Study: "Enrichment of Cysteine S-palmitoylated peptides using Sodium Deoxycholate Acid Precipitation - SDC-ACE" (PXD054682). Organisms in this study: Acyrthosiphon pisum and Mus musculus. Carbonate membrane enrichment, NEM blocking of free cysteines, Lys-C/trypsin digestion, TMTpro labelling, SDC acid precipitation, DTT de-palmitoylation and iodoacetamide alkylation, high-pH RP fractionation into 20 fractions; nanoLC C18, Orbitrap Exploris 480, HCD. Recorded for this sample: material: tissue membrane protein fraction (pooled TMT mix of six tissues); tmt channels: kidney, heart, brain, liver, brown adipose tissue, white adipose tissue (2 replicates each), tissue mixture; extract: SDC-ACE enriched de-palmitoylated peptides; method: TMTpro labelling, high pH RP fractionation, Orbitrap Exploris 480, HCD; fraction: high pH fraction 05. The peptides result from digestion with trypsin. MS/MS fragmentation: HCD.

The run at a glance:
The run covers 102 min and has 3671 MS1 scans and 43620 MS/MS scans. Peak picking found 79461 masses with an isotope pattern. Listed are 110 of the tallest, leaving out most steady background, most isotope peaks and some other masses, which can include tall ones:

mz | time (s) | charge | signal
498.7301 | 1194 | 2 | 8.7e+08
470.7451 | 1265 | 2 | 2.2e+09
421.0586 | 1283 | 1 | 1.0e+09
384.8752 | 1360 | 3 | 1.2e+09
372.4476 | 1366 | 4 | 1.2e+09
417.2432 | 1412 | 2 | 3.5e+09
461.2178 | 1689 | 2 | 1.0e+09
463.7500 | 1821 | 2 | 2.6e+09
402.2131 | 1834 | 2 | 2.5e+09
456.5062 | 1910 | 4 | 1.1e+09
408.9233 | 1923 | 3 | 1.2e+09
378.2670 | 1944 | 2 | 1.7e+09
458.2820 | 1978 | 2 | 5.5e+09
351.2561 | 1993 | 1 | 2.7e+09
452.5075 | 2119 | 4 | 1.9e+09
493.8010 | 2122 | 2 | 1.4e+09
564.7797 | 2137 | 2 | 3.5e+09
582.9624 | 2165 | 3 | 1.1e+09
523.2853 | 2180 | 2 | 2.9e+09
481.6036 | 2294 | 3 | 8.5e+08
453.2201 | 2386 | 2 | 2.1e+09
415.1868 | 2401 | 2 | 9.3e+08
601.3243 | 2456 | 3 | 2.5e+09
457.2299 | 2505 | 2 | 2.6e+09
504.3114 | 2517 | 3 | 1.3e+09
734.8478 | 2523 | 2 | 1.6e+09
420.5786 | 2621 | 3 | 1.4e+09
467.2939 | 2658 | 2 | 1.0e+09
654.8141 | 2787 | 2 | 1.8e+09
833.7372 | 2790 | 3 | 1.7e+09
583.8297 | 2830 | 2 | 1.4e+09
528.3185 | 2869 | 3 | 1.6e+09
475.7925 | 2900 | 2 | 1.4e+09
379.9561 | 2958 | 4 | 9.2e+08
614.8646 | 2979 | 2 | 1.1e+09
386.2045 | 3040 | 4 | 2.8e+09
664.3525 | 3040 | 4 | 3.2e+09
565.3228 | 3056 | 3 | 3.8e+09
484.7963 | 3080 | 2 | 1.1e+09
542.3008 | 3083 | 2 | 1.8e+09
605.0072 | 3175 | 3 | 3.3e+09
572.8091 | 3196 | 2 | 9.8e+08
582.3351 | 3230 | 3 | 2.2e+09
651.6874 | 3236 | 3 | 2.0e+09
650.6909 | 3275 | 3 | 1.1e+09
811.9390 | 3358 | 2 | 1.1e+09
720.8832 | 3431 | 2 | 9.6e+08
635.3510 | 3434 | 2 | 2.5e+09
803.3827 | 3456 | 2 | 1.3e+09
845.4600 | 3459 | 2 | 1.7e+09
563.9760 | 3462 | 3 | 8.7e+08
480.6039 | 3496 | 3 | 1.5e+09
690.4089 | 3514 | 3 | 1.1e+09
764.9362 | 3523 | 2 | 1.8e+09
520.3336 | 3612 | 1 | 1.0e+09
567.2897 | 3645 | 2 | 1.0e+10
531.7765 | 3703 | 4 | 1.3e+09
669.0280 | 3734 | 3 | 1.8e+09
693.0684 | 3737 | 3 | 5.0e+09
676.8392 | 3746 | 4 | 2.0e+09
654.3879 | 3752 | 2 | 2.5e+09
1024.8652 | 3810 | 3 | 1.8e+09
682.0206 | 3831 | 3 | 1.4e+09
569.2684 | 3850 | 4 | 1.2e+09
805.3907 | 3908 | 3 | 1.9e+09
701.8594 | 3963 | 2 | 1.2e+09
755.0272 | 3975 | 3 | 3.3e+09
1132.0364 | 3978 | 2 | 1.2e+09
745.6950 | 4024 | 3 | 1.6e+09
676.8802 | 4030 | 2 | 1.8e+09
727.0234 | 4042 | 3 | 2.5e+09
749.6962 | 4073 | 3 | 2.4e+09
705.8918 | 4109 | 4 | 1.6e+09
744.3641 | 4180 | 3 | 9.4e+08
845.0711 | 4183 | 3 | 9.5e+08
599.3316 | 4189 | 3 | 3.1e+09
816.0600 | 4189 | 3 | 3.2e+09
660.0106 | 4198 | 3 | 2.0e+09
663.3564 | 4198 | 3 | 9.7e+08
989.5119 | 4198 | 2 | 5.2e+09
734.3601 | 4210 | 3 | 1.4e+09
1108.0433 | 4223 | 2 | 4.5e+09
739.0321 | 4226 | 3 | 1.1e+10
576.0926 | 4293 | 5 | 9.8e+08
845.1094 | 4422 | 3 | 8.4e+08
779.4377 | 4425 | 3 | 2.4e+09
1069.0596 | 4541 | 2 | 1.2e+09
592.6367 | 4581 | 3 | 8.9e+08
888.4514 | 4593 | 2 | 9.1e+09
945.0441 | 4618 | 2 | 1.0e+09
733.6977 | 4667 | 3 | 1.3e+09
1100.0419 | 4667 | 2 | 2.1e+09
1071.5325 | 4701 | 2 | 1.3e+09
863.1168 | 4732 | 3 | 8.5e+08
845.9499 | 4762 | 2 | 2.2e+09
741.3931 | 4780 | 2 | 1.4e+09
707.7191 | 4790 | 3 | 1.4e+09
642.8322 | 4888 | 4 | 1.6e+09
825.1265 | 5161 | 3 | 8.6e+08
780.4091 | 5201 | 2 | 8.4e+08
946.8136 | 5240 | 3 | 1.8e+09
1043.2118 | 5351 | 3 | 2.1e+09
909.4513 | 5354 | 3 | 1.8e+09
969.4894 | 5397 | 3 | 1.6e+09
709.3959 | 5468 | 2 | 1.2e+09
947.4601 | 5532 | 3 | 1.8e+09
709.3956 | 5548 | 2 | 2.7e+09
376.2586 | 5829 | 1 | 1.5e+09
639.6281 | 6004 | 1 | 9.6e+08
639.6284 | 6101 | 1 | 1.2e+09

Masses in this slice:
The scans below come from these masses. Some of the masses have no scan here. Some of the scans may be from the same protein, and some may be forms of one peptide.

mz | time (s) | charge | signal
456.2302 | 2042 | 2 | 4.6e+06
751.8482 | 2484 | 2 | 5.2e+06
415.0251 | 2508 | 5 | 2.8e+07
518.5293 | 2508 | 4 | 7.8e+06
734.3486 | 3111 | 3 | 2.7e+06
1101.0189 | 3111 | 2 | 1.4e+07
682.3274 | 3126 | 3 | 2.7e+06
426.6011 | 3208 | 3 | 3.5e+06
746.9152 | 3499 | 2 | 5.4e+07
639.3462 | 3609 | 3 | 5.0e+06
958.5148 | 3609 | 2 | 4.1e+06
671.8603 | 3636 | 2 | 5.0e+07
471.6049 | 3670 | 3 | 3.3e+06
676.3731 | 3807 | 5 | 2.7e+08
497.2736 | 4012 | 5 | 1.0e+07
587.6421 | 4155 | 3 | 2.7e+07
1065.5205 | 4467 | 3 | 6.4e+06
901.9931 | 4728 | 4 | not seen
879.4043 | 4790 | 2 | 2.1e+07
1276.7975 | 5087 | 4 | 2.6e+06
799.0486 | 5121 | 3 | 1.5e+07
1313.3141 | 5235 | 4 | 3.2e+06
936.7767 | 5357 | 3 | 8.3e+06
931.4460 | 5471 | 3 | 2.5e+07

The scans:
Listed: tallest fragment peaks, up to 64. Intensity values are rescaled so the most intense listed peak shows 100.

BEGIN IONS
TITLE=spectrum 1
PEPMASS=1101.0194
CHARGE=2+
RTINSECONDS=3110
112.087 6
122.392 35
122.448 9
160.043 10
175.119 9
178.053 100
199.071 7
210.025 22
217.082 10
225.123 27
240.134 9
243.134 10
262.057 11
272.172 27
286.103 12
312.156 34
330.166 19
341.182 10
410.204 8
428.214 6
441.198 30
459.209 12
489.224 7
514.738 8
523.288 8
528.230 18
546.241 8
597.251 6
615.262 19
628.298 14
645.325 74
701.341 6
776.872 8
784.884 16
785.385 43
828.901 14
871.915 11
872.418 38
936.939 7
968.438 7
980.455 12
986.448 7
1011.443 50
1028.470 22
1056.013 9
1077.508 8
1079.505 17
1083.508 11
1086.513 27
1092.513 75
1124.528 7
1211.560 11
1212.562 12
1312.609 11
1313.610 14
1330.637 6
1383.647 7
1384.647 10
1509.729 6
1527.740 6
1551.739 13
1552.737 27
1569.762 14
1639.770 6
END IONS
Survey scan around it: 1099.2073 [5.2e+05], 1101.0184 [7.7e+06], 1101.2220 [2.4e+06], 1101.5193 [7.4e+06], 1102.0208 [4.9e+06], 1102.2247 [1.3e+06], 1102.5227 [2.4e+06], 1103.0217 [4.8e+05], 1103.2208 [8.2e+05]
Ion assignments: 175.119 = y1+ +R, 272.172 = y2+ +P, 645.325 = y5+ +C(cam)GR, 1028.470 = y9+, 784.884 = y15++, 871.915 = y17++ +SS, 243.134 = b2+ +(ac)-SI, 330.166 = b3+ +S, 459.209 = b4+ +E, 546.241 = b5+ +S, 628.298 = y5-NH3+, 1011.443 = y9-NH3+, 1124.528 = y10-NH3+, 1211.560 = y11-NH3+, 1312.609 = y12-NH3+, 1383.647 = y13-NH3+, 1551.739 = y15-NH3+, 225.123 = b2-H2O+, 312.156 = b3-H2O+, 441.198 = b4-H2O+, 528.230 = b5-H2O+, 615.262 = b6-H2O+, 1092.513 = precursor-NH3++, 199.071 = SE-H2O internal, 217.082 = SE internal, 240.134 = PAA internal, 341.182 = PAAT internal, 428.214 = PAATS internal, 112.087 = imm(R-NH3), 1212.562 = y11-NH3+ M+1, 1313.610 = y12-NH3+ M+1, 1384.647 = y13-NH3+ M+1
Peptide: (ac)-SISESSPAATSLPNGDC(cam)GRPR
Chance of being right: 99%

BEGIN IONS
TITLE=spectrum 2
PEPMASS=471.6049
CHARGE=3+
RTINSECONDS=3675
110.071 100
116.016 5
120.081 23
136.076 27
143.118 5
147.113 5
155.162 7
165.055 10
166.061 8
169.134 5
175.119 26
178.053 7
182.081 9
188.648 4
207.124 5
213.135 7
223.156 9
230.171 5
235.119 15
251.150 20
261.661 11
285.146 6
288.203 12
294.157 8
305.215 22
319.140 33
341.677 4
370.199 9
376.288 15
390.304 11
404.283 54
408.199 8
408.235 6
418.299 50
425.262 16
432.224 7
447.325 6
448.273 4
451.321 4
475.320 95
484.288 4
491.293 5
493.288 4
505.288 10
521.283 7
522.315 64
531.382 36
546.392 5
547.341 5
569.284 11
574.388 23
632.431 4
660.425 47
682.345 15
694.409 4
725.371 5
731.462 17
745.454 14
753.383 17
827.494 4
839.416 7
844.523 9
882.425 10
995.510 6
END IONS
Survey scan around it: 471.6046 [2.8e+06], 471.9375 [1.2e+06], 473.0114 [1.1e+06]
Ion assignments: 175.119 = y1+ +R, 288.203 = y2+ +L, 425.262 = y3+ +H, 213.135 = y3++, 522.315 = y4+ +P, 261.661 = y4++, 682.345 = y5+ +C(cam), 341.677 = y5++, 753.383 = y6+ +A, 882.425 = y7+ +E, 995.510 = y8+ +L, 418.299 = b1+ +(tmtpro)-L, 531.382 = b2+ +L, 660.425 = b3+ +E, 731.462 = b4+ +A, 408.235 = y3-NH3+, 505.288 = y4-NH3+, 390.304 = a1+, 632.431 = a3+, 207.124 = PH-CO internal, 223.156 = HL-CO internal, 235.119 = PH internal, 251.150 = HL internal, 110.071 = imm(H), 305.215 = whole tag
Peptide: (tmtpro)-LLEAC(cam)PHLR
Chance of being right: 99%

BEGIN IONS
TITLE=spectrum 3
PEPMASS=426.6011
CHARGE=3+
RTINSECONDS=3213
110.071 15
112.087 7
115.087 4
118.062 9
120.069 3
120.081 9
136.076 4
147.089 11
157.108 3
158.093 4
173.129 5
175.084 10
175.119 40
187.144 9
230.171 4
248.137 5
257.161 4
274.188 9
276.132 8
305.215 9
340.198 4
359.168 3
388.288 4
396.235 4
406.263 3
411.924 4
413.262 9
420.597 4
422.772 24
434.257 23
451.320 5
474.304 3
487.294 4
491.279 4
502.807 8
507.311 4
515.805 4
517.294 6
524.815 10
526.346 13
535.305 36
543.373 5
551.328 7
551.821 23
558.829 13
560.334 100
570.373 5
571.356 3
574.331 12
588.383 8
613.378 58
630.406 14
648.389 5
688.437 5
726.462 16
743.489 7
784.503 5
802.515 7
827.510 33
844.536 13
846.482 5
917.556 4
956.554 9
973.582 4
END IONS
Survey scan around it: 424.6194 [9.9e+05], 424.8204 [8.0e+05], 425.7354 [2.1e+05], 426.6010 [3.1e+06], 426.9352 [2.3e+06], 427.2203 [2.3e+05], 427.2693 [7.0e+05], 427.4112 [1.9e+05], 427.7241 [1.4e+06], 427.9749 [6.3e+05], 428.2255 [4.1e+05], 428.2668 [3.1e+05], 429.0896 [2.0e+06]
Ion assignments: 175.119 = y1+ +R, 274.188 = y2+ +V, 543.373 = y4+ +LR, 630.406 = y5+ +S, 743.489 = y6+ +I, 844.536 = y7+ +T, 422.772 = y7++, 434.257 = b1+ +(tmtpro)-E, 535.305 = b2+ +T, 648.389 = b3+ +I, 502.807 = b6++ +SLR, 157.108 = y1-H2O+, 158.093 = y1-NH3+, 257.161 = y2-NH3+, 413.262 = y3-NH3+, 526.346 = y4-NH3+, 613.378 = y5-NH3+, 726.462 = y6-NH3+, 827.510 = y7-NH3+, 517.294 = b2-H2O+, 406.263 = a1+, 507.311 = a2+, 420.597 = precursor-H2O+++, 112.087 = imm(R-NH3), 305.215 = whole tag
Peptide: (tmtpro)-ETISLRVR
Chance of being right: 99%

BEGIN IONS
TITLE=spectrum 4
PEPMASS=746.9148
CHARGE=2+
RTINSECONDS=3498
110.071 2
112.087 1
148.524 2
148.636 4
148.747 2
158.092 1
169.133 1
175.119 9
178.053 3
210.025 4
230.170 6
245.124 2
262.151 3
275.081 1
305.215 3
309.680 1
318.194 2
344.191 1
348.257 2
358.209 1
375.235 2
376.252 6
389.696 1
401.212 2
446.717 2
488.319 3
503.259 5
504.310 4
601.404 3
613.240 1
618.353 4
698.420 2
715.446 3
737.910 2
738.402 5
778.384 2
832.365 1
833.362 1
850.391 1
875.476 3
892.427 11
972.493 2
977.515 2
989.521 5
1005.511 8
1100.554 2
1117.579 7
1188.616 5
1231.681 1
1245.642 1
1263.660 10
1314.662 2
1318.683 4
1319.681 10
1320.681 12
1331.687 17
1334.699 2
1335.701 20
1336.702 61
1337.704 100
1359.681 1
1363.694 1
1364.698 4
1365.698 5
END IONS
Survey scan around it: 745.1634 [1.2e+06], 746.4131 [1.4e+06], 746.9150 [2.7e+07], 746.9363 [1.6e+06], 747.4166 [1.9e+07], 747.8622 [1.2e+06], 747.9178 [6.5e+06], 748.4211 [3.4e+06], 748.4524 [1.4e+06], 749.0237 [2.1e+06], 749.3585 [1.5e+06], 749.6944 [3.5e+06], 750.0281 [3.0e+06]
Ion assignments: 175.119 = y1+ +R, 262.151 = y2+ +S, 375.235 = y3+ +L, 488.319 = y4+ +L, 601.404 = y5+ +I, 715.446 = y6+ +N, 875.476 = y7+ +C(cam), 989.521 = y8+ +N, 1117.579 = y9+ +Q, 376.252 = b1+ +(tmtpro)-A, 504.310 = b2+ +Q, 618.353 = b3+ +N, 778.384 = b4+ +C(cam), 892.427 = b5+ +N, 1005.511 = b6+ +I, 1231.681 = b8+ +LL, 158.092 = y1-NH3+, 245.124 = y2-NH3+, 358.209 = y3-NH3+, 698.420 = y6-NH3+, 972.493 = y8-NH3+, 1100.554 = y9-NH3+, 348.257 = a1+, 977.515 = a6+, 737.910 = precursor-H2O++, 738.402 = precursor-NH3++, 112.087 = imm(R-NH3), 305.215 = whole tag
Peptide: (tmtpro)-AQNC(cam)NILLSR
Chance of being right: 99%

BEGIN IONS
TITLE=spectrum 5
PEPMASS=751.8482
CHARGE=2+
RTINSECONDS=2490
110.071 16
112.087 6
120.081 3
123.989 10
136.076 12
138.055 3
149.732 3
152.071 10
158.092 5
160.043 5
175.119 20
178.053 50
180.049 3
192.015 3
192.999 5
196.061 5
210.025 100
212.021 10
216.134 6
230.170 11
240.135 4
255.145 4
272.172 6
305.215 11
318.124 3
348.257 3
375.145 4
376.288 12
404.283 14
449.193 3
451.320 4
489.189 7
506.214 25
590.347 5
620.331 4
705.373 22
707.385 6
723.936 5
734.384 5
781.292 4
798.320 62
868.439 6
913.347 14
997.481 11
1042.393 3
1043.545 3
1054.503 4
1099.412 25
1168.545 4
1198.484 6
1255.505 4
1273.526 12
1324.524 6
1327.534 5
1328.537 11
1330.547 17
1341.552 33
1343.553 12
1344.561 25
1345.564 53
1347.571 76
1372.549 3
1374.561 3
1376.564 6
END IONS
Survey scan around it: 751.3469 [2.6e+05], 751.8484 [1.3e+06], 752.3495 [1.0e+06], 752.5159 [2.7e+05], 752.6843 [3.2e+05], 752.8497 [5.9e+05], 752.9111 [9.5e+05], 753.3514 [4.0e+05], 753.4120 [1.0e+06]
Ion assignments: 175.119 = y1+ +R, 449.193 = y4+ +GGC(cam), 506.214 = y5+ +G, 798.320 = y7+ +YE, 913.347 = y8+ +D, 1042.393 = y9+ +E, 1099.412 = y10+ +G, 404.283 = b1+ +(tmtpro)-V, 590.347 = b3+ +GE, 705.373 = b4+ +D, 868.439 = b5+ +Y, 997.481 = b6+ +E, 1054.503 = b7+ +G, 1168.545 = b9+ +GG, 158.092 = y1-NH3+, 318.124 = y2-NH3+, 375.145 = y3-NH3+, 489.189 = y5-NH3+, 781.292 = y7-NH3+, 376.288 = a1+, 112.087 = imm(R-NH3), 136.076 = imm(Y), 305.215 = whole tag
Peptide: (tmtpro)-VGEDYEGGGC(cam)R
Chance of being right: 99%

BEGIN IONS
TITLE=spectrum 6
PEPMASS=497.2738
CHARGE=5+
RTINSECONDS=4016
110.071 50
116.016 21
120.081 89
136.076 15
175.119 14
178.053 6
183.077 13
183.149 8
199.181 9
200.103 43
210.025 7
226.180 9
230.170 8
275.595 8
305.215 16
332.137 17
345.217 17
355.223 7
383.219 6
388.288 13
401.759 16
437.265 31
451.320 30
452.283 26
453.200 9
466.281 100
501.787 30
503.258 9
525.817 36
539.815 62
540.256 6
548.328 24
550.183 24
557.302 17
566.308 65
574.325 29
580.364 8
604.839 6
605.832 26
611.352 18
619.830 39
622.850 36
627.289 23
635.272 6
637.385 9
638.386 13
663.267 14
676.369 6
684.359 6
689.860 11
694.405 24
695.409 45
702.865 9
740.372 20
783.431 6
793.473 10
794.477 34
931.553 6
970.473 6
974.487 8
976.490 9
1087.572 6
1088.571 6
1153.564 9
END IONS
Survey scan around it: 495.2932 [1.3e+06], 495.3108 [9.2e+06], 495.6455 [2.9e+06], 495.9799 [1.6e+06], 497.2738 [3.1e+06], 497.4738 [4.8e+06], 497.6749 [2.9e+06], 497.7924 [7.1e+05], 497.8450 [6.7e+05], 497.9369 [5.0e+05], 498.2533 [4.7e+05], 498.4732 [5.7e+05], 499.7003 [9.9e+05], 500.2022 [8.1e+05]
Ion assignments: 451.320 = y1+ +K(tmtpro), 580.364 = y2+ +E, 437.265 = y4++ +HR, 501.787 = y5++ +E, 566.308 = y6++ +E, 622.850 = y7++ +L, 702.865 = y8++ +C(cam), 345.217 = b3++ +(tmtpro)-IRD, 401.759 = b4++ +L, 931.553 = b5+ +E, 466.281 = b5++, 539.815 = b6++ +F, 619.830 = b7++ +C(cam), 676.369 = b8++ +L, 557.302 = y6-H2O++, 110.071 = imm(H), 120.081 = imm(F), 305.215 = whole tag
Peptide: (tmtpro)-IRDLEFC(cam)LEEHREK(tmtpro)
Chance of being right: 99%

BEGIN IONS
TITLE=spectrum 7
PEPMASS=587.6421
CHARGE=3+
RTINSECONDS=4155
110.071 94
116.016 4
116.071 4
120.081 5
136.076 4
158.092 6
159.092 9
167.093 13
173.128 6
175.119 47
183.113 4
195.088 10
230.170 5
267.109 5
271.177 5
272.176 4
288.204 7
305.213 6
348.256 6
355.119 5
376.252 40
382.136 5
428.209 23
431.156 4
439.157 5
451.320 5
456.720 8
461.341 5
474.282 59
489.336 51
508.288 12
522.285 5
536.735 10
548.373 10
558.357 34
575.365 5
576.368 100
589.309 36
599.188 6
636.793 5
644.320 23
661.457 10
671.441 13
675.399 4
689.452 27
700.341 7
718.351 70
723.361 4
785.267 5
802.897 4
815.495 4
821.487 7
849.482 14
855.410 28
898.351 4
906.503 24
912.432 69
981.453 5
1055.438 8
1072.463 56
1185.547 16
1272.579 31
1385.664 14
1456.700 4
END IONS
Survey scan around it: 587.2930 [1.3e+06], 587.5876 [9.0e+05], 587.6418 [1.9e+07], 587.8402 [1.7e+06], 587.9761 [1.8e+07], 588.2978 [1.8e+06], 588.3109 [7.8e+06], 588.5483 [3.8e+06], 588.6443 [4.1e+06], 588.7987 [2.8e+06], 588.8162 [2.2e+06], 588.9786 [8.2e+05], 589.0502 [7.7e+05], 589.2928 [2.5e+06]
Ion assignments: 175.119 = y1+ +R, 288.204 = y2+ +I, 474.282 = y3+ +W, 589.309 = y4+ +D, 718.351 = y5+ +E, 855.410 = y6+ +H, 428.209 = y6++, 912.432 = y7+ +G, 456.720 = y7++, 1072.463 = y8+ +C(cam), 536.735 = y8++, 1185.547 = y9+ +L, 1272.579 = y10+ +S, 636.793 = y10++, 1385.664 = y11+ +L, 376.252 = b1+ +(tmtpro)-A, 489.336 = b2+ +L, 576.368 = b3+ +S, 689.452 = b4+ +L, 849.482 = b5+ +C(cam), 906.503 = b6+ +G, 522.285 = b7++ +H, 644.320 = b9++ +ED, 158.092 = y1-NH3+, 271.177 = y2-NH3+, 700.341 = y5-H2O+, 1055.438 = y8-NH3+, 558.357 = b3-H2O+, 671.441 = b4-H2O+, 348.256 = a1+, 461.341 = a2+, 548.373 = a3+, 661.457 = a4+, 821.487 = a5+, 167.093 = GH-CO internal, 195.088 = GH internal, 267.109 = HE internal, 355.119 = C(cam)GH internal, 382.136 = HED internal, 431.156 = EDW internal, 439.157 = GHED internal, 110.071 = imm(H), 159.092 = imm(W), 305.213 = whole tag
Peptide: (tmtpro)-ALSLC(cam)GHEDWIR
Chance of being right: 99%

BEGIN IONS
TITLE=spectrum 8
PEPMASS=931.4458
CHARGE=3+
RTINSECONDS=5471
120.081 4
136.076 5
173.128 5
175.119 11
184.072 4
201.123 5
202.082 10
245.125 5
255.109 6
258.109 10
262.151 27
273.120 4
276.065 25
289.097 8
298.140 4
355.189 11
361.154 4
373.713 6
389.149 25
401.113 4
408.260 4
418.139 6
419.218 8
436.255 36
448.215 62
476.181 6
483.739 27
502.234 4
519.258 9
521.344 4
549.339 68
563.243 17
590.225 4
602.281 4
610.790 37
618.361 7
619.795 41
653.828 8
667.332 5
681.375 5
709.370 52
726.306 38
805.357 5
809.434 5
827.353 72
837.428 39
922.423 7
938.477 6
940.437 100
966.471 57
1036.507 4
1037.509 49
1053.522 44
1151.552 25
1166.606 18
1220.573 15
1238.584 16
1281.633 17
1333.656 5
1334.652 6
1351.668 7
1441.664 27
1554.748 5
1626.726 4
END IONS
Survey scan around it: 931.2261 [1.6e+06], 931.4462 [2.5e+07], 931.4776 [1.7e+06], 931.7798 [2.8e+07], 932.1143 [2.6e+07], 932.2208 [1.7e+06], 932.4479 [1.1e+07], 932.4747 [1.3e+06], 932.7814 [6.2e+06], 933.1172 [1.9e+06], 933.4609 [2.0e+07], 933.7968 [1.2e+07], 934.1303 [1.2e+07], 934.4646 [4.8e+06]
Ion assignments: 175.119 = y1+ +R, 262.151 = y2+ +S, 448.215 = y4+ +GE, 563.243 = y5+ +D, 726.306 = y6+ +Y, 827.353 = y7+ +T, 940.437 = y8+ +L, 1053.522 = y9+ +I, 1166.606 = y10+ +L, 1281.633 = y11+ +D, 1441.664 = y12+ +C(cam), 1554.748 = y13+ +L, 436.255 = b1+ +(tmtpro)-M, 549.339 = b2+ +I, 709.370 = b3+ +C(cam), 837.428 = b4+ +Q, 966.471 = b5+ +E, 1037.509 = b6+ +A, 1151.552 = b7+ +N, 1238.584 = b8+ +S, 1351.668 = b9+ +L, 1626.726 = b11+ +C(cam)D, 245.125 = y2-NH3+, 273.120 = y5-H2O++, 922.423 = y8-H2O+, 1220.573 = b8-H2O+, 1333.656 = b9-H2O+, 1334.652 = b9-NH3+, 408.260 = a1+, 521.344 = a2+, 681.375 = a3+, 809.434 = a4+, 938.477 = a5+, 173.128 = SL-CO internal, 184.072 = NS-H2O internal, 201.123 = SL internal, 202.082 = NS internal, 258.109 = QE internal, 276.065 = C(cam)D internal, 289.097 = C(cam)Q internal, 361.154 = SLC(cam) internal, 389.149 = LC(cam)D internal, 418.139 = C(cam)QE internal, 476.181 = SLC(cam)D internal, 502.234 = LC(cam)DL internal, 136.076 = imm(Y)
Peptide: (tmtpro)-MIC(cam)QEANSLC(cam)DLILTYDGESR
Chance of being right: 99%

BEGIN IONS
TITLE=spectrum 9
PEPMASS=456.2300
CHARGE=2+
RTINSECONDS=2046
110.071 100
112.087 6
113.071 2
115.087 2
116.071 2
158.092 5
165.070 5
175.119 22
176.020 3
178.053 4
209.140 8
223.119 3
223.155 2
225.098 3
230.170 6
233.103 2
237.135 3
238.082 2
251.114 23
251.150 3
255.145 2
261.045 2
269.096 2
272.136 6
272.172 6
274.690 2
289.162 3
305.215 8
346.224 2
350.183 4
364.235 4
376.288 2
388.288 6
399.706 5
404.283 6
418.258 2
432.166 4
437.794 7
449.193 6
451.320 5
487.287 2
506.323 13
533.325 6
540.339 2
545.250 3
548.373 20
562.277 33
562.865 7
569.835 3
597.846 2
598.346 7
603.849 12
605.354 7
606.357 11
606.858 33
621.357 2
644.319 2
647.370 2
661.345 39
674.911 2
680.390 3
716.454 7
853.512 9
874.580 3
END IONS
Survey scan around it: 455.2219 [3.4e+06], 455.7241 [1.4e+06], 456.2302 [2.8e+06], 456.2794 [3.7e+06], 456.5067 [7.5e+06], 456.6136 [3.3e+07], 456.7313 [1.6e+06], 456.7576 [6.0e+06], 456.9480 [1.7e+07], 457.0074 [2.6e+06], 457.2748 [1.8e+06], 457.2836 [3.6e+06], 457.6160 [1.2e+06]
Ion assignments: 175.119 = y1+ +R, 289.162 = y2+ +N, 449.193 = y3+ +C(cam), 562.277 = y4+ +L, 661.345 = y5+ +V, 399.706 = y6++ +H, 251.114 = b2+ +(ac)-AH, 350.183 = b3+ +V, 158.092 = y1-NH3+, 272.136 = y2-NH3+, 432.166 = y3-NH3+, 545.250 = y4-NH3+, 644.319 = y5-NH3+, 233.103 = b2-H2O+, 223.119 = a2+, 209.140 = HV-CO internal, 237.135 = HV internal, 110.071 = imm(H), 112.087 = imm(R-NH3)
Peptide: (ac)-AHVLC(cam)NR
Chance of being right: 99%

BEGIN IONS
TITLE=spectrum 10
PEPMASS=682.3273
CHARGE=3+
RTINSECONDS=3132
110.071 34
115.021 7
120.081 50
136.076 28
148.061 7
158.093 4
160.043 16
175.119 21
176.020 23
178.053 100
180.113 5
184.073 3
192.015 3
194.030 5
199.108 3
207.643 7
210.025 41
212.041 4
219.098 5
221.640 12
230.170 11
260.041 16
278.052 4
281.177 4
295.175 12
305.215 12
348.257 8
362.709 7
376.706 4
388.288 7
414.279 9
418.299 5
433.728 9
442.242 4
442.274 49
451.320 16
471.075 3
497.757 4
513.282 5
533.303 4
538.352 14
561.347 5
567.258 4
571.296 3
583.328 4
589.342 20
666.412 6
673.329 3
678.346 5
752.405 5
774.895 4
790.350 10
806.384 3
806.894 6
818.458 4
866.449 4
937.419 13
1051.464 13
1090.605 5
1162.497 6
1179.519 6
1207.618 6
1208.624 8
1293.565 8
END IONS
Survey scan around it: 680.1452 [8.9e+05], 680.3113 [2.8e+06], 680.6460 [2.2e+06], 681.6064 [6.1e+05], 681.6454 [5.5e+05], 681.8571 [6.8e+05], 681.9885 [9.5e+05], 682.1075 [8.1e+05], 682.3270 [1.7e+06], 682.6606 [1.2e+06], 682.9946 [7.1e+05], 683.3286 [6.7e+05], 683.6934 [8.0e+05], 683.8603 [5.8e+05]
Ion assignments: 148.061 = y1+ +E, 219.098 = y2+ +A, 790.350 = y7+, 937.419 = y8+ +F, 1051.464 = y9+ +N, 1179.519 = y10+ +Q, 1293.565 = y11+ +N, 442.274 = b1+ +(tmtpro)-H, 221.640 = b1++, 589.342 = b2+ +F, 295.175 = b2++, 752.405 = b3+ +Y, 376.706 = b3++, 866.449 = b4+ +N, 433.728 = b4++, 497.757 = b5++ +Q, 1162.497 = y10-NH3+, 806.384 = b10-NH3++, 414.279 = a1+, 561.347 = a2+, 199.108 = PT internal, 110.071 = imm(H), 120.081 = imm(F), 136.076 = imm(Y), 305.215 = whole tag
Peptide: (tmtpro)-HFYNQNFC(cam)RGPTAE
Chance of being right: 99%

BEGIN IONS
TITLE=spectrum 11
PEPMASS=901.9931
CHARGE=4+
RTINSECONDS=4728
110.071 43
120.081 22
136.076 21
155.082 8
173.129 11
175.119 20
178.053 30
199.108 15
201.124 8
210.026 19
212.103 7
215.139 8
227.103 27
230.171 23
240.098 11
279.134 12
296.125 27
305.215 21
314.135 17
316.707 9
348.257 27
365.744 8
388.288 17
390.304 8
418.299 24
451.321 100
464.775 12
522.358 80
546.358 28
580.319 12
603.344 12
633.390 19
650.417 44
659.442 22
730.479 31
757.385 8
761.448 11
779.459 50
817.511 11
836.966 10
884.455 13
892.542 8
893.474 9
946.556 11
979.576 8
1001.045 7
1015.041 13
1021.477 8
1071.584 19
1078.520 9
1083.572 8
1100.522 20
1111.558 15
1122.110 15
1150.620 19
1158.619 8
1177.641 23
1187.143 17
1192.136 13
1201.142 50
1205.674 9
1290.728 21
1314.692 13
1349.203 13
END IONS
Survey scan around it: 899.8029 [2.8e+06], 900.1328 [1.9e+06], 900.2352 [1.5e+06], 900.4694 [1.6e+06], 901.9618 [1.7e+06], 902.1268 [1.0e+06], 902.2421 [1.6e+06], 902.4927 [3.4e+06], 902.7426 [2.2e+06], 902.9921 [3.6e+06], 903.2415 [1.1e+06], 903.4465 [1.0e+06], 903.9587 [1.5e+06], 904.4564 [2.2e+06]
Ion assignments: 175.119 = y1+ +R, 418.299 = b1+ +(tmtpro)-L, 546.358 = b2+ +Q, 659.442 = b3+ +L, 730.479 = b4+ +A, 390.304 = a1+, 120.081 = imm(F), 136.076 = imm(Y), 305.215 = whole tag
Peptide: (tmtpro)-LQLALQALGSEEETNYGK(tmtpro)LDFNWVTR at M+1
Chance of being right: 55%
Alternatives: other, probability 45%

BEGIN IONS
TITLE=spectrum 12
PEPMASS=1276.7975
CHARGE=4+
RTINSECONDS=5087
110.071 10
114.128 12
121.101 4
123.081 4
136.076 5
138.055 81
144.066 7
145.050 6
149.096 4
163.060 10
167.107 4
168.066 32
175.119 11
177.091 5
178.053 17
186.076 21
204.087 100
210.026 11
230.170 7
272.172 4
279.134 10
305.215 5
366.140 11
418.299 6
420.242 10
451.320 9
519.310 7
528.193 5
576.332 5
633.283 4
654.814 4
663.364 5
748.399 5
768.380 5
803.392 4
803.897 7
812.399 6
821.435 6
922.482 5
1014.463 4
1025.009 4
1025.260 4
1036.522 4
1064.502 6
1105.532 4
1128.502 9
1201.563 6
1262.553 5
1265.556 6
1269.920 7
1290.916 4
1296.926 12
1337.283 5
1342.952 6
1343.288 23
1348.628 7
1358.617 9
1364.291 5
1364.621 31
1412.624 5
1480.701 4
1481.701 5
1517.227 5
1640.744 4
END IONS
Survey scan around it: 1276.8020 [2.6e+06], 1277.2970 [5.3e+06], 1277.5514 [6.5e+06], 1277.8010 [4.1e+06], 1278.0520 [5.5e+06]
Ion assignments: nothing assigned
Peptide: none found

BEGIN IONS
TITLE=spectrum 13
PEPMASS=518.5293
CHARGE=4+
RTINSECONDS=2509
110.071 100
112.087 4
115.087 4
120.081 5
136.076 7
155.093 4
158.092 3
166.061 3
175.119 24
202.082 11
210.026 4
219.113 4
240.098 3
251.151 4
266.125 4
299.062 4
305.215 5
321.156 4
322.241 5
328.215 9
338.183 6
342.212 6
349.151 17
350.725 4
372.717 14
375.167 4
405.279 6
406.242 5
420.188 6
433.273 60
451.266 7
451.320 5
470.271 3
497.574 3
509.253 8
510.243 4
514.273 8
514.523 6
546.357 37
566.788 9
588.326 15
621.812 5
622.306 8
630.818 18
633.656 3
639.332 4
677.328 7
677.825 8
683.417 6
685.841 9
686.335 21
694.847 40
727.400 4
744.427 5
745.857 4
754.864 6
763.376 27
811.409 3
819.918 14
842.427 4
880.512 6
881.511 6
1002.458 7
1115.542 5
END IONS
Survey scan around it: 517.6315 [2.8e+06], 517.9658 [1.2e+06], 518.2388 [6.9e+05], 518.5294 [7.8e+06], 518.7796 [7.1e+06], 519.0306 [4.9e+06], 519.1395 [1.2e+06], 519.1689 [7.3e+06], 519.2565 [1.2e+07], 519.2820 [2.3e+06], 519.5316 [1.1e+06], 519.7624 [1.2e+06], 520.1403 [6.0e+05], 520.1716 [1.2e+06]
Ion assignments: 175.119 = y1+ +R, 338.183 = y2+ +Y, 451.266 = y3+ +L, 588.326 = y4+ +H, 744.427 = y5+ +R, 372.717 = y5++, 510.243 = y7++ +C(cam)D, 566.788 = y8++ +L, 630.818 = y9++ +Q, 694.847 = y10++ +Q, 763.376 = y11++ +H, 509.253 = y11+++, 819.918 = y12++ +I, 433.273 = b1+ +(tmtpro)-Q, 546.357 = b2+ +I, 683.417 = b3+ +H, 342.212 = b3++, 406.242 = b4++ +Q, 470.271 = b5++ +Q, 158.092 = y1-NH3+, 321.156 = y2-NH3+, 727.400 = y5-NH3+, 842.427 = y6-NH3+, 1002.458 = y7-NH3+, 1115.542 = y8-NH3+, 621.812 = y9-H2O++, 622.306 = y9-NH3++, 685.841 = y10-H2O++, 686.335 = y10-NH3++, 754.864 = y11-NH3++, 811.409 = y12-NH3++, 405.279 = a1+, 514.273 = precursor-NH3++++, 251.151 = IH internal, 266.125 = HQ internal, 110.071 = imm(H), 112.087 = imm(R-NH3), 136.076 = imm(Y), 305.215 = whole tag, 514.523 = precursor-NH3++++ M+1
Peptide: (tmtpro)-QIHQQLC(cam)DRHLYR
Chance of being right: 99%

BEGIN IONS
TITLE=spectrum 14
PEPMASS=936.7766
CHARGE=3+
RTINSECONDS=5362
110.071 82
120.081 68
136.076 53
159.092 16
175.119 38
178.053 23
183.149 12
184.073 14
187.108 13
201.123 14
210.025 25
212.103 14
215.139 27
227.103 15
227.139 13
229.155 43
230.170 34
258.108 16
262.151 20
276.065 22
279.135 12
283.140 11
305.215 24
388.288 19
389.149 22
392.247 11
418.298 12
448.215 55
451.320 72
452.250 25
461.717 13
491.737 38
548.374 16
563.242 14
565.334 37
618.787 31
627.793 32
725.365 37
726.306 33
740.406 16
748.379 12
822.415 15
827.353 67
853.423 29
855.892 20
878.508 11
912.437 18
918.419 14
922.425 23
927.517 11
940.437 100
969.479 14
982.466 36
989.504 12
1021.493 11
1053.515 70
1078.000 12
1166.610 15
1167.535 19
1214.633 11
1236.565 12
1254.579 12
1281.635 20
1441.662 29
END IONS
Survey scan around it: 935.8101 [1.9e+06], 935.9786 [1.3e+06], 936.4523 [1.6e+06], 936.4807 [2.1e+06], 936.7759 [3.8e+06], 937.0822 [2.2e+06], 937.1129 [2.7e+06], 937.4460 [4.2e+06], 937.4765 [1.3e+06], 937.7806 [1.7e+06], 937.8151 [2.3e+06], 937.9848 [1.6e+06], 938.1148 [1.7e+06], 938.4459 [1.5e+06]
Against scan 8, the neutral mass is about 15.99 Da heavier. The peaks in common include scan 8's y4+, y5+, y6+, y7+, y8+, y10+, y11+ and y12+. Moved by the same mass: scan 8's b1+ to 452.250, b2+ to 565.334, b3+ to 725.365, b4+ to 853.423, b5+ to 982.466.
Ion assignments: 175.119 = y1+ +R, 262.151 = y2+ +S, 448.215 = y4+ +GE, 563.242 = y5+ +D, 726.306 = y6+ +Y, 827.353 = y7+ +T, 940.437 = y8+ +L, 1166.610 = y10+ +LI, 1281.635 = y11+ +D, 1441.662 = y12+ +C(cam), 452.250 = b1+ +(tmtpro)-M(ox), 565.334 = b2+ +I, 725.365 = b3+ +C(cam), 853.423 = b4+ +Q, 982.466 = b5+ +E, 1254.579 = b8+ +ANS, 922.425 = y8-H2O+, 461.717 = y8-H2O++, 989.504 = b6-CH4SO+, 1236.565 = b8-H2O+, 201.123 = SL internal, 215.139 = LT internal, 258.108 = QE internal, 276.065 = C(cam)D internal, 389.149 = LC(cam)D internal, 136.076 = imm(Y), 305.215 = whole tag
Peptide: (tmtpro)-M(ox)IC(cam)QEANSLC(cam)DLILTYDGESR
Chance of being right: 99%

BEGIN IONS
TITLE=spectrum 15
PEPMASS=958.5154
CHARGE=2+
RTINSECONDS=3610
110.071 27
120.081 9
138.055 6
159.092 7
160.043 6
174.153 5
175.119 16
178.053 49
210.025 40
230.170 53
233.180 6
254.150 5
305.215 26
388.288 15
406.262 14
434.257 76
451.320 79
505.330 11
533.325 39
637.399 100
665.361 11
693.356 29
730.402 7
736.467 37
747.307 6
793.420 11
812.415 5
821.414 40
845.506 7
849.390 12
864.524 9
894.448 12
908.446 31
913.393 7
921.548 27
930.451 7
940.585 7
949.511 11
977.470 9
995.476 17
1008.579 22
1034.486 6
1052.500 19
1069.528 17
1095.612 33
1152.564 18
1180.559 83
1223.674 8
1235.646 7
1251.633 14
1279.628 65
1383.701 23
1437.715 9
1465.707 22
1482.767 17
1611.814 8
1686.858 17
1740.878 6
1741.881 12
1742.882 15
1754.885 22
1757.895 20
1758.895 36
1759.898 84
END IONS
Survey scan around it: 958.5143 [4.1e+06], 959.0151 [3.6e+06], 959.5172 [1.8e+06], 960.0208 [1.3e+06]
Ion assignments: 451.320 = y1+ +K(tmtpro), 637.399 = y2+ +W, 736.467 = y3+ +V, 864.524 = y4+ +Q, 921.548 = y5+ +G, 1008.579 = y6+ +S, 1095.612 = y7+ +S, 1223.674 = y8+ +Q, 1383.701 = y9+ +C(cam), 1482.767 = y10+ +V, 434.257 = b1+ +(tmtpro)-E, 533.325 = b2+ +V, 693.356 = b3+ +C(cam), 821.414 = b4+ +Q, 908.446 = b5+ +S, 995.476 = b6+ +S, 1052.500 = b7+ +G, 1180.559 = b8+ +Q, 1279.628 = b9+ +V, 1465.707 = b10+ +W, 977.470 = b6-H2O+, 1034.486 = b7-H2O+, 406.262 = a1+, 505.330 = a2+, 665.361 = a3+, 793.420 = a4+, 1152.564 = a8+, 1251.633 = a9+, 1437.715 = a10+, 949.511 = precursor-H2O++, 159.092 = imm(W), 305.215 = whole tag
Peptide: (tmtpro)-EVC(cam)QSSGQVWK(tmtpro)
Chance of being right: 99%

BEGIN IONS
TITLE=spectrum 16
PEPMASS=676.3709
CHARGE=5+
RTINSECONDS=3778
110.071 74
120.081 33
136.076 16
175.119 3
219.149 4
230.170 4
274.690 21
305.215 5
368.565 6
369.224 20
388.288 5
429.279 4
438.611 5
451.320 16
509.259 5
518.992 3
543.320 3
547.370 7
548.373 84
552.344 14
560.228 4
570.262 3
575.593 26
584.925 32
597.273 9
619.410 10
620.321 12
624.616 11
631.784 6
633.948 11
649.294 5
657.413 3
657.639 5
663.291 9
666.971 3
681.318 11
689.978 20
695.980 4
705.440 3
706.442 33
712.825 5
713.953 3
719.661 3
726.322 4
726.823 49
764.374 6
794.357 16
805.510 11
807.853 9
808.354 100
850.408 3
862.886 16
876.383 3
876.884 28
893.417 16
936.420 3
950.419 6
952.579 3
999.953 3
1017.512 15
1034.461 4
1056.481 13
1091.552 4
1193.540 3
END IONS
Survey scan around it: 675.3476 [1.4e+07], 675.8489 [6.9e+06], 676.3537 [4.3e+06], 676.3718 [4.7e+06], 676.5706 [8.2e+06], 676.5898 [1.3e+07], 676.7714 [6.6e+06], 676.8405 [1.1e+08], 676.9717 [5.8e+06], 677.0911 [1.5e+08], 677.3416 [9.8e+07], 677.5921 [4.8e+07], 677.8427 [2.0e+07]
Ion assignments: 175.119 = y1+ +R, 369.224 = y3+ +PP, 1017.512 = y9+, 509.259 = y9++, 543.320 = b2+ +(tmtpro)-TH, 552.344 = b4++ +QK(tmtpro), 368.565 = b4+++, 657.413 = b6++ +PI, 438.611 = b6+++, 713.953 = b7++ +I, 518.992 = b8+++ +Q, 705.440 = b7-NH3++, 110.071 = imm(H), 136.076 = imm(Y), 305.215 = whole tag
Peptide: (tmtpro)-THQK(tmtpro)PIIQSEYGADAIPGIHEDPPR
Chance of being right: 90%
Another precursor seems to contribute: (tmtpro)-AEDSGEYHC(cam)VYHFVSAPK(tmtpro) (4+), giving 451.320 = y1+, 548.373 = y2+, 619.410 = y3+, 620.321 = b3+, 706.442 = y4+, 764.374 = b5+, 805.510 = y5+, 893.417 = b6+, 952.579 = y6+, 1056.481 = b7+, 1193.540 = b8+

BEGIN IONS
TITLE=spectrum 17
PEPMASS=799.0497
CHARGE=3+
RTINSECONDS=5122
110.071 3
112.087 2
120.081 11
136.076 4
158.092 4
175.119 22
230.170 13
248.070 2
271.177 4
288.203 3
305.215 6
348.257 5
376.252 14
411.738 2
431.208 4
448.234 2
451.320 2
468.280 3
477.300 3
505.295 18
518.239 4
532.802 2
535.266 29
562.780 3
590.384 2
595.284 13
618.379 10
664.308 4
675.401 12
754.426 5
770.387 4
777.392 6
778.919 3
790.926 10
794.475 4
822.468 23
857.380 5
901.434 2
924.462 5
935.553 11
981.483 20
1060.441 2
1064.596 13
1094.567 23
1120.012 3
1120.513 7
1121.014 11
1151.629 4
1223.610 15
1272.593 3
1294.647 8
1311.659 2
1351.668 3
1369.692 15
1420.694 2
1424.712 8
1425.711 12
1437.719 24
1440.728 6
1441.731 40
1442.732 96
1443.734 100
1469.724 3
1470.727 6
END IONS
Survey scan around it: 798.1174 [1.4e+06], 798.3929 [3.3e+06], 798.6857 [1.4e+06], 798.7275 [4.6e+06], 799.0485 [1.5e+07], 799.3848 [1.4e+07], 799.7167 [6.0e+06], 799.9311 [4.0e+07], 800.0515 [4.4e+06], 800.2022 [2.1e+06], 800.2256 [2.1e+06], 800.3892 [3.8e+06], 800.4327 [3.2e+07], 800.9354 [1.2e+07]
Ion assignments: 175.119 = y1+ +R, 595.284 = y5+, 857.380 = y7+ +FD, 562.780 = b7++, 158.092 = y1-NH3+, 112.087 = imm(R-NH3), 120.081 = imm(F), 305.215 = whole tag
Peptide: (tmtpro)-SGLRMC(cam)DLVSDFDGFSER
Chance of being right: 60%
Alternatives: other, probability 40%
Another precursor seems to contribute: (tmtpro)-AELGFLESC(cam)LR (2+), giving 288.203 = y2+, 448.234 = y3+, 505.295 = b2+, 535.266 = y4+, 618.379 = b3+, 664.308 = y5+, 675.401 = b4+, 777.392 = y6+, 822.468 = b5+, 924.462 = y7+, 935.553 = b6+, 981.483 = y8+, 1064.596 = b7+, 1094.567 = y9+, 1151.629 = b8+, 1223.610 = y10+, 1311.659 = b9+

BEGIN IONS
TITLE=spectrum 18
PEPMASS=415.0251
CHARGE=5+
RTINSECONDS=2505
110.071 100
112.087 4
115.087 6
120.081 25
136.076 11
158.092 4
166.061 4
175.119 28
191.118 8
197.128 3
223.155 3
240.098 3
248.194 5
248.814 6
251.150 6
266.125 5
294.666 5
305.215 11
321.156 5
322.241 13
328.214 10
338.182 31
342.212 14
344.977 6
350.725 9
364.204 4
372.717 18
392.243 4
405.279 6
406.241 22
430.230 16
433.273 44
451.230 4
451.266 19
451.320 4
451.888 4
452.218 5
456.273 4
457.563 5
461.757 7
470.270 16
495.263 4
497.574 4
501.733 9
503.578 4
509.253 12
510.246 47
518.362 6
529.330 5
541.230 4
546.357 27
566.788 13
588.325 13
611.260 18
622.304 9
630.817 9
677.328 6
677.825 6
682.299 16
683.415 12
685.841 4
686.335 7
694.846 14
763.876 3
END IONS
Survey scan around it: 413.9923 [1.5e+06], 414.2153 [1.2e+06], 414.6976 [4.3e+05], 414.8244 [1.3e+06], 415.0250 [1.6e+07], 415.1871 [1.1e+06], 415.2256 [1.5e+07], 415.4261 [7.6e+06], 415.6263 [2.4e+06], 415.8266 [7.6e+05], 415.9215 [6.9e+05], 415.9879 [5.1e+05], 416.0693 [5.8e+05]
Same neutral mass as scan 13, at another charge and at about the same time. Recurring here: that scan's y3+, y4+, y5++, y7++, y8++, y9++, y10++ and y11+++.
Ion assignments: 175.119 = y1+ +R, 338.182 = y2+ +Y, 451.266 = y3+ +L, 588.325 = y4+ +H, 294.666 = y4++, 372.717 = y5++ +R, 248.814 = y5+++, 430.230 = y6++ +D, 510.246 = y7++ +C(cam), 566.788 = y8++ +L, 630.817 = y9++ +Q, 694.846 = y10++ +Q, 509.253 = y11+++ +H, 433.273 = b1+ +(tmtpro)-Q, 546.357 = b2+ +I, 683.415 = b3+ +H, 342.212 = b3++, 406.241 = b4++ +Q, 470.270 = b5++ +Q, 495.263 = b9+++, 158.092 = y1-NH3+, 321.156 = y2-NH3+, 364.204 = y5-NH3++, 501.733 = y7-NH3++, 622.304 = y9-NH3++, 685.841 = y10-H2O++, 686.335 = y10-NH3++, 529.330 = b2-NH3+, 461.757 = b5-NH3++, 405.279 = a1+, 518.362 = a2+, 223.155 = IH-CO internal, 251.150 = IH internal, 266.125 = HQ internal, 110.071 = imm(H), 112.087 = imm(R-NH3), 136.076 = imm(Y), 305.215 = whole tag
Peptide: (tmtpro)-QIHQQLC(cam)DRHLYR
Chance of being right: 99%

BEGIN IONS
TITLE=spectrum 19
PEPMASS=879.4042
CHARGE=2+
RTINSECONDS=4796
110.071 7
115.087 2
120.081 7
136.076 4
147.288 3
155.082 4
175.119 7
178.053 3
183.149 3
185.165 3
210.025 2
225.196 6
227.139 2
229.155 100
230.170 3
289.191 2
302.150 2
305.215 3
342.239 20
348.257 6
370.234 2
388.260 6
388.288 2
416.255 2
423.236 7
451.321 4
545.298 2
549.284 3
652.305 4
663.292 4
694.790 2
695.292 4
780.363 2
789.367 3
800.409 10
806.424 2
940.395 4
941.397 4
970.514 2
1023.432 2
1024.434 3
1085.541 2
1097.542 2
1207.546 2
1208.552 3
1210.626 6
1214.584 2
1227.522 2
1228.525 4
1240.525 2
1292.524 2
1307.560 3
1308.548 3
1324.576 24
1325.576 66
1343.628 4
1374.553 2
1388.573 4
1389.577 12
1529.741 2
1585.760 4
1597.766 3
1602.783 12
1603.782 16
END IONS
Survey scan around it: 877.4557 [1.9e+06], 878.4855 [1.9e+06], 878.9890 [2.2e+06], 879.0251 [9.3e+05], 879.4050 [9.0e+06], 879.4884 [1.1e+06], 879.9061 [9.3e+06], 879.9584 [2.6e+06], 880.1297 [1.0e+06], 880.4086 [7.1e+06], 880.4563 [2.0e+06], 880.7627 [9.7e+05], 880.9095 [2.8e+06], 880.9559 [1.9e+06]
Ion assignments: nothing assigned
Peptide: no reliable match

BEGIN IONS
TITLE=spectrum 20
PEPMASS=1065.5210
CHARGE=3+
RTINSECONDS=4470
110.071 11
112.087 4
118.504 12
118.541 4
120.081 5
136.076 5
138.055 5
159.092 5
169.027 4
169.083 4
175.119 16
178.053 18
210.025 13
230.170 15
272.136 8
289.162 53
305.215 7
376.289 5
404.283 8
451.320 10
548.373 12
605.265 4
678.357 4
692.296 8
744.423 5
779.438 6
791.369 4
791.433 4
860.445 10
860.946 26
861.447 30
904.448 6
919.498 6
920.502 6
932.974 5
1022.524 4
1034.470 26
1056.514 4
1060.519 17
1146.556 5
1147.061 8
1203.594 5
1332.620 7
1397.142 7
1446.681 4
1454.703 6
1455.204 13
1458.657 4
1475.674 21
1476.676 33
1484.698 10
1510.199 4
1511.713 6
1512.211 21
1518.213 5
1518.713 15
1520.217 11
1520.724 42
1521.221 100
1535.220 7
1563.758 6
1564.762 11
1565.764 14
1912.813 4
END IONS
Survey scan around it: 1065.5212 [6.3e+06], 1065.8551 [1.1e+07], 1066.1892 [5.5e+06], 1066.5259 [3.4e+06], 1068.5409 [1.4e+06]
Ion assignments: 175.119 = y1+ +R, 289.162 = y2+ +N, 605.265 = y6+, 692.296 = y7+ +S, 791.369 = y8+ +V, 904.448 = y9+ +L, 1475.674 = y15+, 404.283 = b1+ +(tmtpro)-V, 678.357 = b3+ +NC(cam), 919.498 = b5+ +LQ, 860.445 = b11++, 272.136 = y2-NH3+, 1458.657 = y15-NH3+, 376.289 = a1+, 112.087 = imm(R-NH3), 159.092 = imm(W), 305.215 = whole tag, 920.502 = b5+ M+1, 1476.676 = y15+ M+1
Peptide: (tmtpro)-VNC(cam)LQWIRTEDGSPSNELVSGGSDNR
Chance of being right: 90%

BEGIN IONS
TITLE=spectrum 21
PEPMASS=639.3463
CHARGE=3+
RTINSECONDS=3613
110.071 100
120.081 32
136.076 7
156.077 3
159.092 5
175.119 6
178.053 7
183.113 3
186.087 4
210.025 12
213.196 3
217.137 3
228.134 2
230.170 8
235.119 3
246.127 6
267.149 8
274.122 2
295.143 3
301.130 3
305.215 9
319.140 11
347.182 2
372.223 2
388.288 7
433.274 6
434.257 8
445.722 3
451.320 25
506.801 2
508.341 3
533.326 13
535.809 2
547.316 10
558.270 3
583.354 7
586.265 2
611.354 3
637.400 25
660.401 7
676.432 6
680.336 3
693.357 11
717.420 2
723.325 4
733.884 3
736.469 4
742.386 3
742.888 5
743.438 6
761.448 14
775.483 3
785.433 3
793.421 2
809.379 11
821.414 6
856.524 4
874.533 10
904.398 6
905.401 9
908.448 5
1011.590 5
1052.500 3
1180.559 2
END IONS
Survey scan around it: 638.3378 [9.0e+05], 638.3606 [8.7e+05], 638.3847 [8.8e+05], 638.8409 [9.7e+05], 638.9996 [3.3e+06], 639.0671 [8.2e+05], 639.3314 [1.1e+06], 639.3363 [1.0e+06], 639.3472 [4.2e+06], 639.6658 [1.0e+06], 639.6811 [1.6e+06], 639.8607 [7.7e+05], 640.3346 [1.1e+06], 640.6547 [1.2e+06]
Same neutral mass as scan 15, at another charge and at about the same time. The peaks in common include that scan's b3+, b4+, b5+, b7+, b8+, y1+, y2+ and y3+.
Ion assignments: 451.320 = y1+ +K(tmtpro), 637.400 = y2+ +W, 736.469 = y3+ +V, 434.257 = b1+ +(tmtpro)-E, 533.326 = b2+ +V, 693.357 = b3+ +C(cam), 821.414 = b4+ +Q, 908.448 = b5+ +S, 1052.500 = b7+ +SG, 1180.559 = b8+ +Q, 793.421 = a4+, 159.092 = imm(W), 305.215 = whole tag
Peptide: (tmtpro)-EVC(cam)QSSGQVWK(tmtpro)
Chance of being right: 99%

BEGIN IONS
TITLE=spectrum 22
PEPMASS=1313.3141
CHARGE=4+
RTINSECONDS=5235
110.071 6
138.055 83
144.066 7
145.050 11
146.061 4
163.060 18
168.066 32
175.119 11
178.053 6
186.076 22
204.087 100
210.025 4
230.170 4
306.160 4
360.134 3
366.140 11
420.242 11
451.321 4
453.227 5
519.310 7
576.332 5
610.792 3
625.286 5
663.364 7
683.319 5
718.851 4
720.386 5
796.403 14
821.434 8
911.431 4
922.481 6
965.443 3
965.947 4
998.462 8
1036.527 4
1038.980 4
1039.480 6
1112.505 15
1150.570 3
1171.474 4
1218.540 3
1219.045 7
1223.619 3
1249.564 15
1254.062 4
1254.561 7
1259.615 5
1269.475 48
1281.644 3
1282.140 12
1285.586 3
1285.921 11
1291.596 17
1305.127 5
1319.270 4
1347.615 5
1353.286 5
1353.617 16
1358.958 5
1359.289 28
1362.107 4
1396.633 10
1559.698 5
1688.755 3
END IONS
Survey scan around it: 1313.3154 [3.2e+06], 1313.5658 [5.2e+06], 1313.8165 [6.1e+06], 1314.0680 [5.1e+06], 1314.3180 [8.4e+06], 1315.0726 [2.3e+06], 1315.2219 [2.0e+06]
Ion assignments: nothing assigned
Peptide: no confident match

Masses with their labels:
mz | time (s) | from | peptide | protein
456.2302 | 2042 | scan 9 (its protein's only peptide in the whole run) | (ac)-AHVLC(cam)NR | Mmadhc (rests on one peptide)
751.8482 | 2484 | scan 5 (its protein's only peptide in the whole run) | (tmtpro)-VGEDYEGGGC(cam)R | Plod1 (rests on one peptide)
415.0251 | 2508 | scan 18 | (tmtpro)-QIHQQLC(cam)DRHLYR | Tbcd
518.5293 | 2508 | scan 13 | (tmtpro)-QIHQQLC(cam)DRHLYR | Tbcd
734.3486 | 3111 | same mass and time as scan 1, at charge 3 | (ac)-SISESSPAATSLPNGDC(cam)GRPR | Adss2
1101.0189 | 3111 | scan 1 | (ac)-SISESSPAATSLPNGDC(cam)GRPR | Adss2
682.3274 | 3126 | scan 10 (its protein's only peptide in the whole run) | (tmtpro)-HFYNQNFC(cam)RGPTAE | Tlr9 (rests on one peptide)
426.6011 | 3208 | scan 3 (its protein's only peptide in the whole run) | (tmtpro)-ETISLRVR | Bsg (rests on one peptide)
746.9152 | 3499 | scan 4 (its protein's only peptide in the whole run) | (tmtpro)-AQNC(cam)NILLSR | Daam1 (rests on one peptide)
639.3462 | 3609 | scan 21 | (tmtpro)-EVC(cam)QSSGQVWK(tmtpro) | Fbxo21
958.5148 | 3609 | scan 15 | (tmtpro)-EVC(cam)QSSGQVWK(tmtpro) | Fbxo21
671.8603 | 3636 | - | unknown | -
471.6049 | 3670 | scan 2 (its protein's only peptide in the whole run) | (tmtpro)-LLEAC(cam)PHLR | Fbxl8 (rests on one peptide)
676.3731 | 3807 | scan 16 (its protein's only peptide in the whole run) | (tmtpro)-THQK(tmtpro)PIIQSEYGADAIPGIHEDPPR | Gusb (rests on one peptide)
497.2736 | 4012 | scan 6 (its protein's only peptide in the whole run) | (tmtpro)-IRDLEFC(cam)LEEHREK(tmtpro) | Ppfibp1 (rests on one peptide)
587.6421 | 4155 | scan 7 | (tmtpro)-ALSLC(cam)GHEDWIR | Elp2
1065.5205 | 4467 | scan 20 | (tmtpro)-VNC(cam)LQWIRTEDGSPSNELVSGGSDNR | Elp2
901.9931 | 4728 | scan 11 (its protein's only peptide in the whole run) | (tmtpro)-LQLALQALGSEEETNYGK(tmtpro)LDFNWVTR at M+1 (uncertain) | Ppfibp1, if the peptide is right (rests on one peptide)
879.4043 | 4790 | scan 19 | unknown | -
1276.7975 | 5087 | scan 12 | unknown | -
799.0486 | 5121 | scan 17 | (tmtpro)-SGLRMC(cam)DLVSDFDGFSER (uncertain) | Adss2, if the peptide is right
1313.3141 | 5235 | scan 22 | unknown | -
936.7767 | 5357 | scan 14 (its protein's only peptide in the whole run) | (tmtpro)-M(ox)IC(cam)QEANSLC(cam)DLILTYDGESR | Cyp17a1 (rests on one peptide)
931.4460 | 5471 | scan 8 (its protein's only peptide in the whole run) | (tmtpro)-MIC(cam)QEANSLC(cam)DLILTYDGESR | Cyp17a1 (rests on one peptide)

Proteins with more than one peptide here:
- Scans 7 and 20: 2 peptides of Elongator complex protein 2 (Elp2, Q91WG4). These scans cover residues 61-86 and 200-211 of its 831 residues.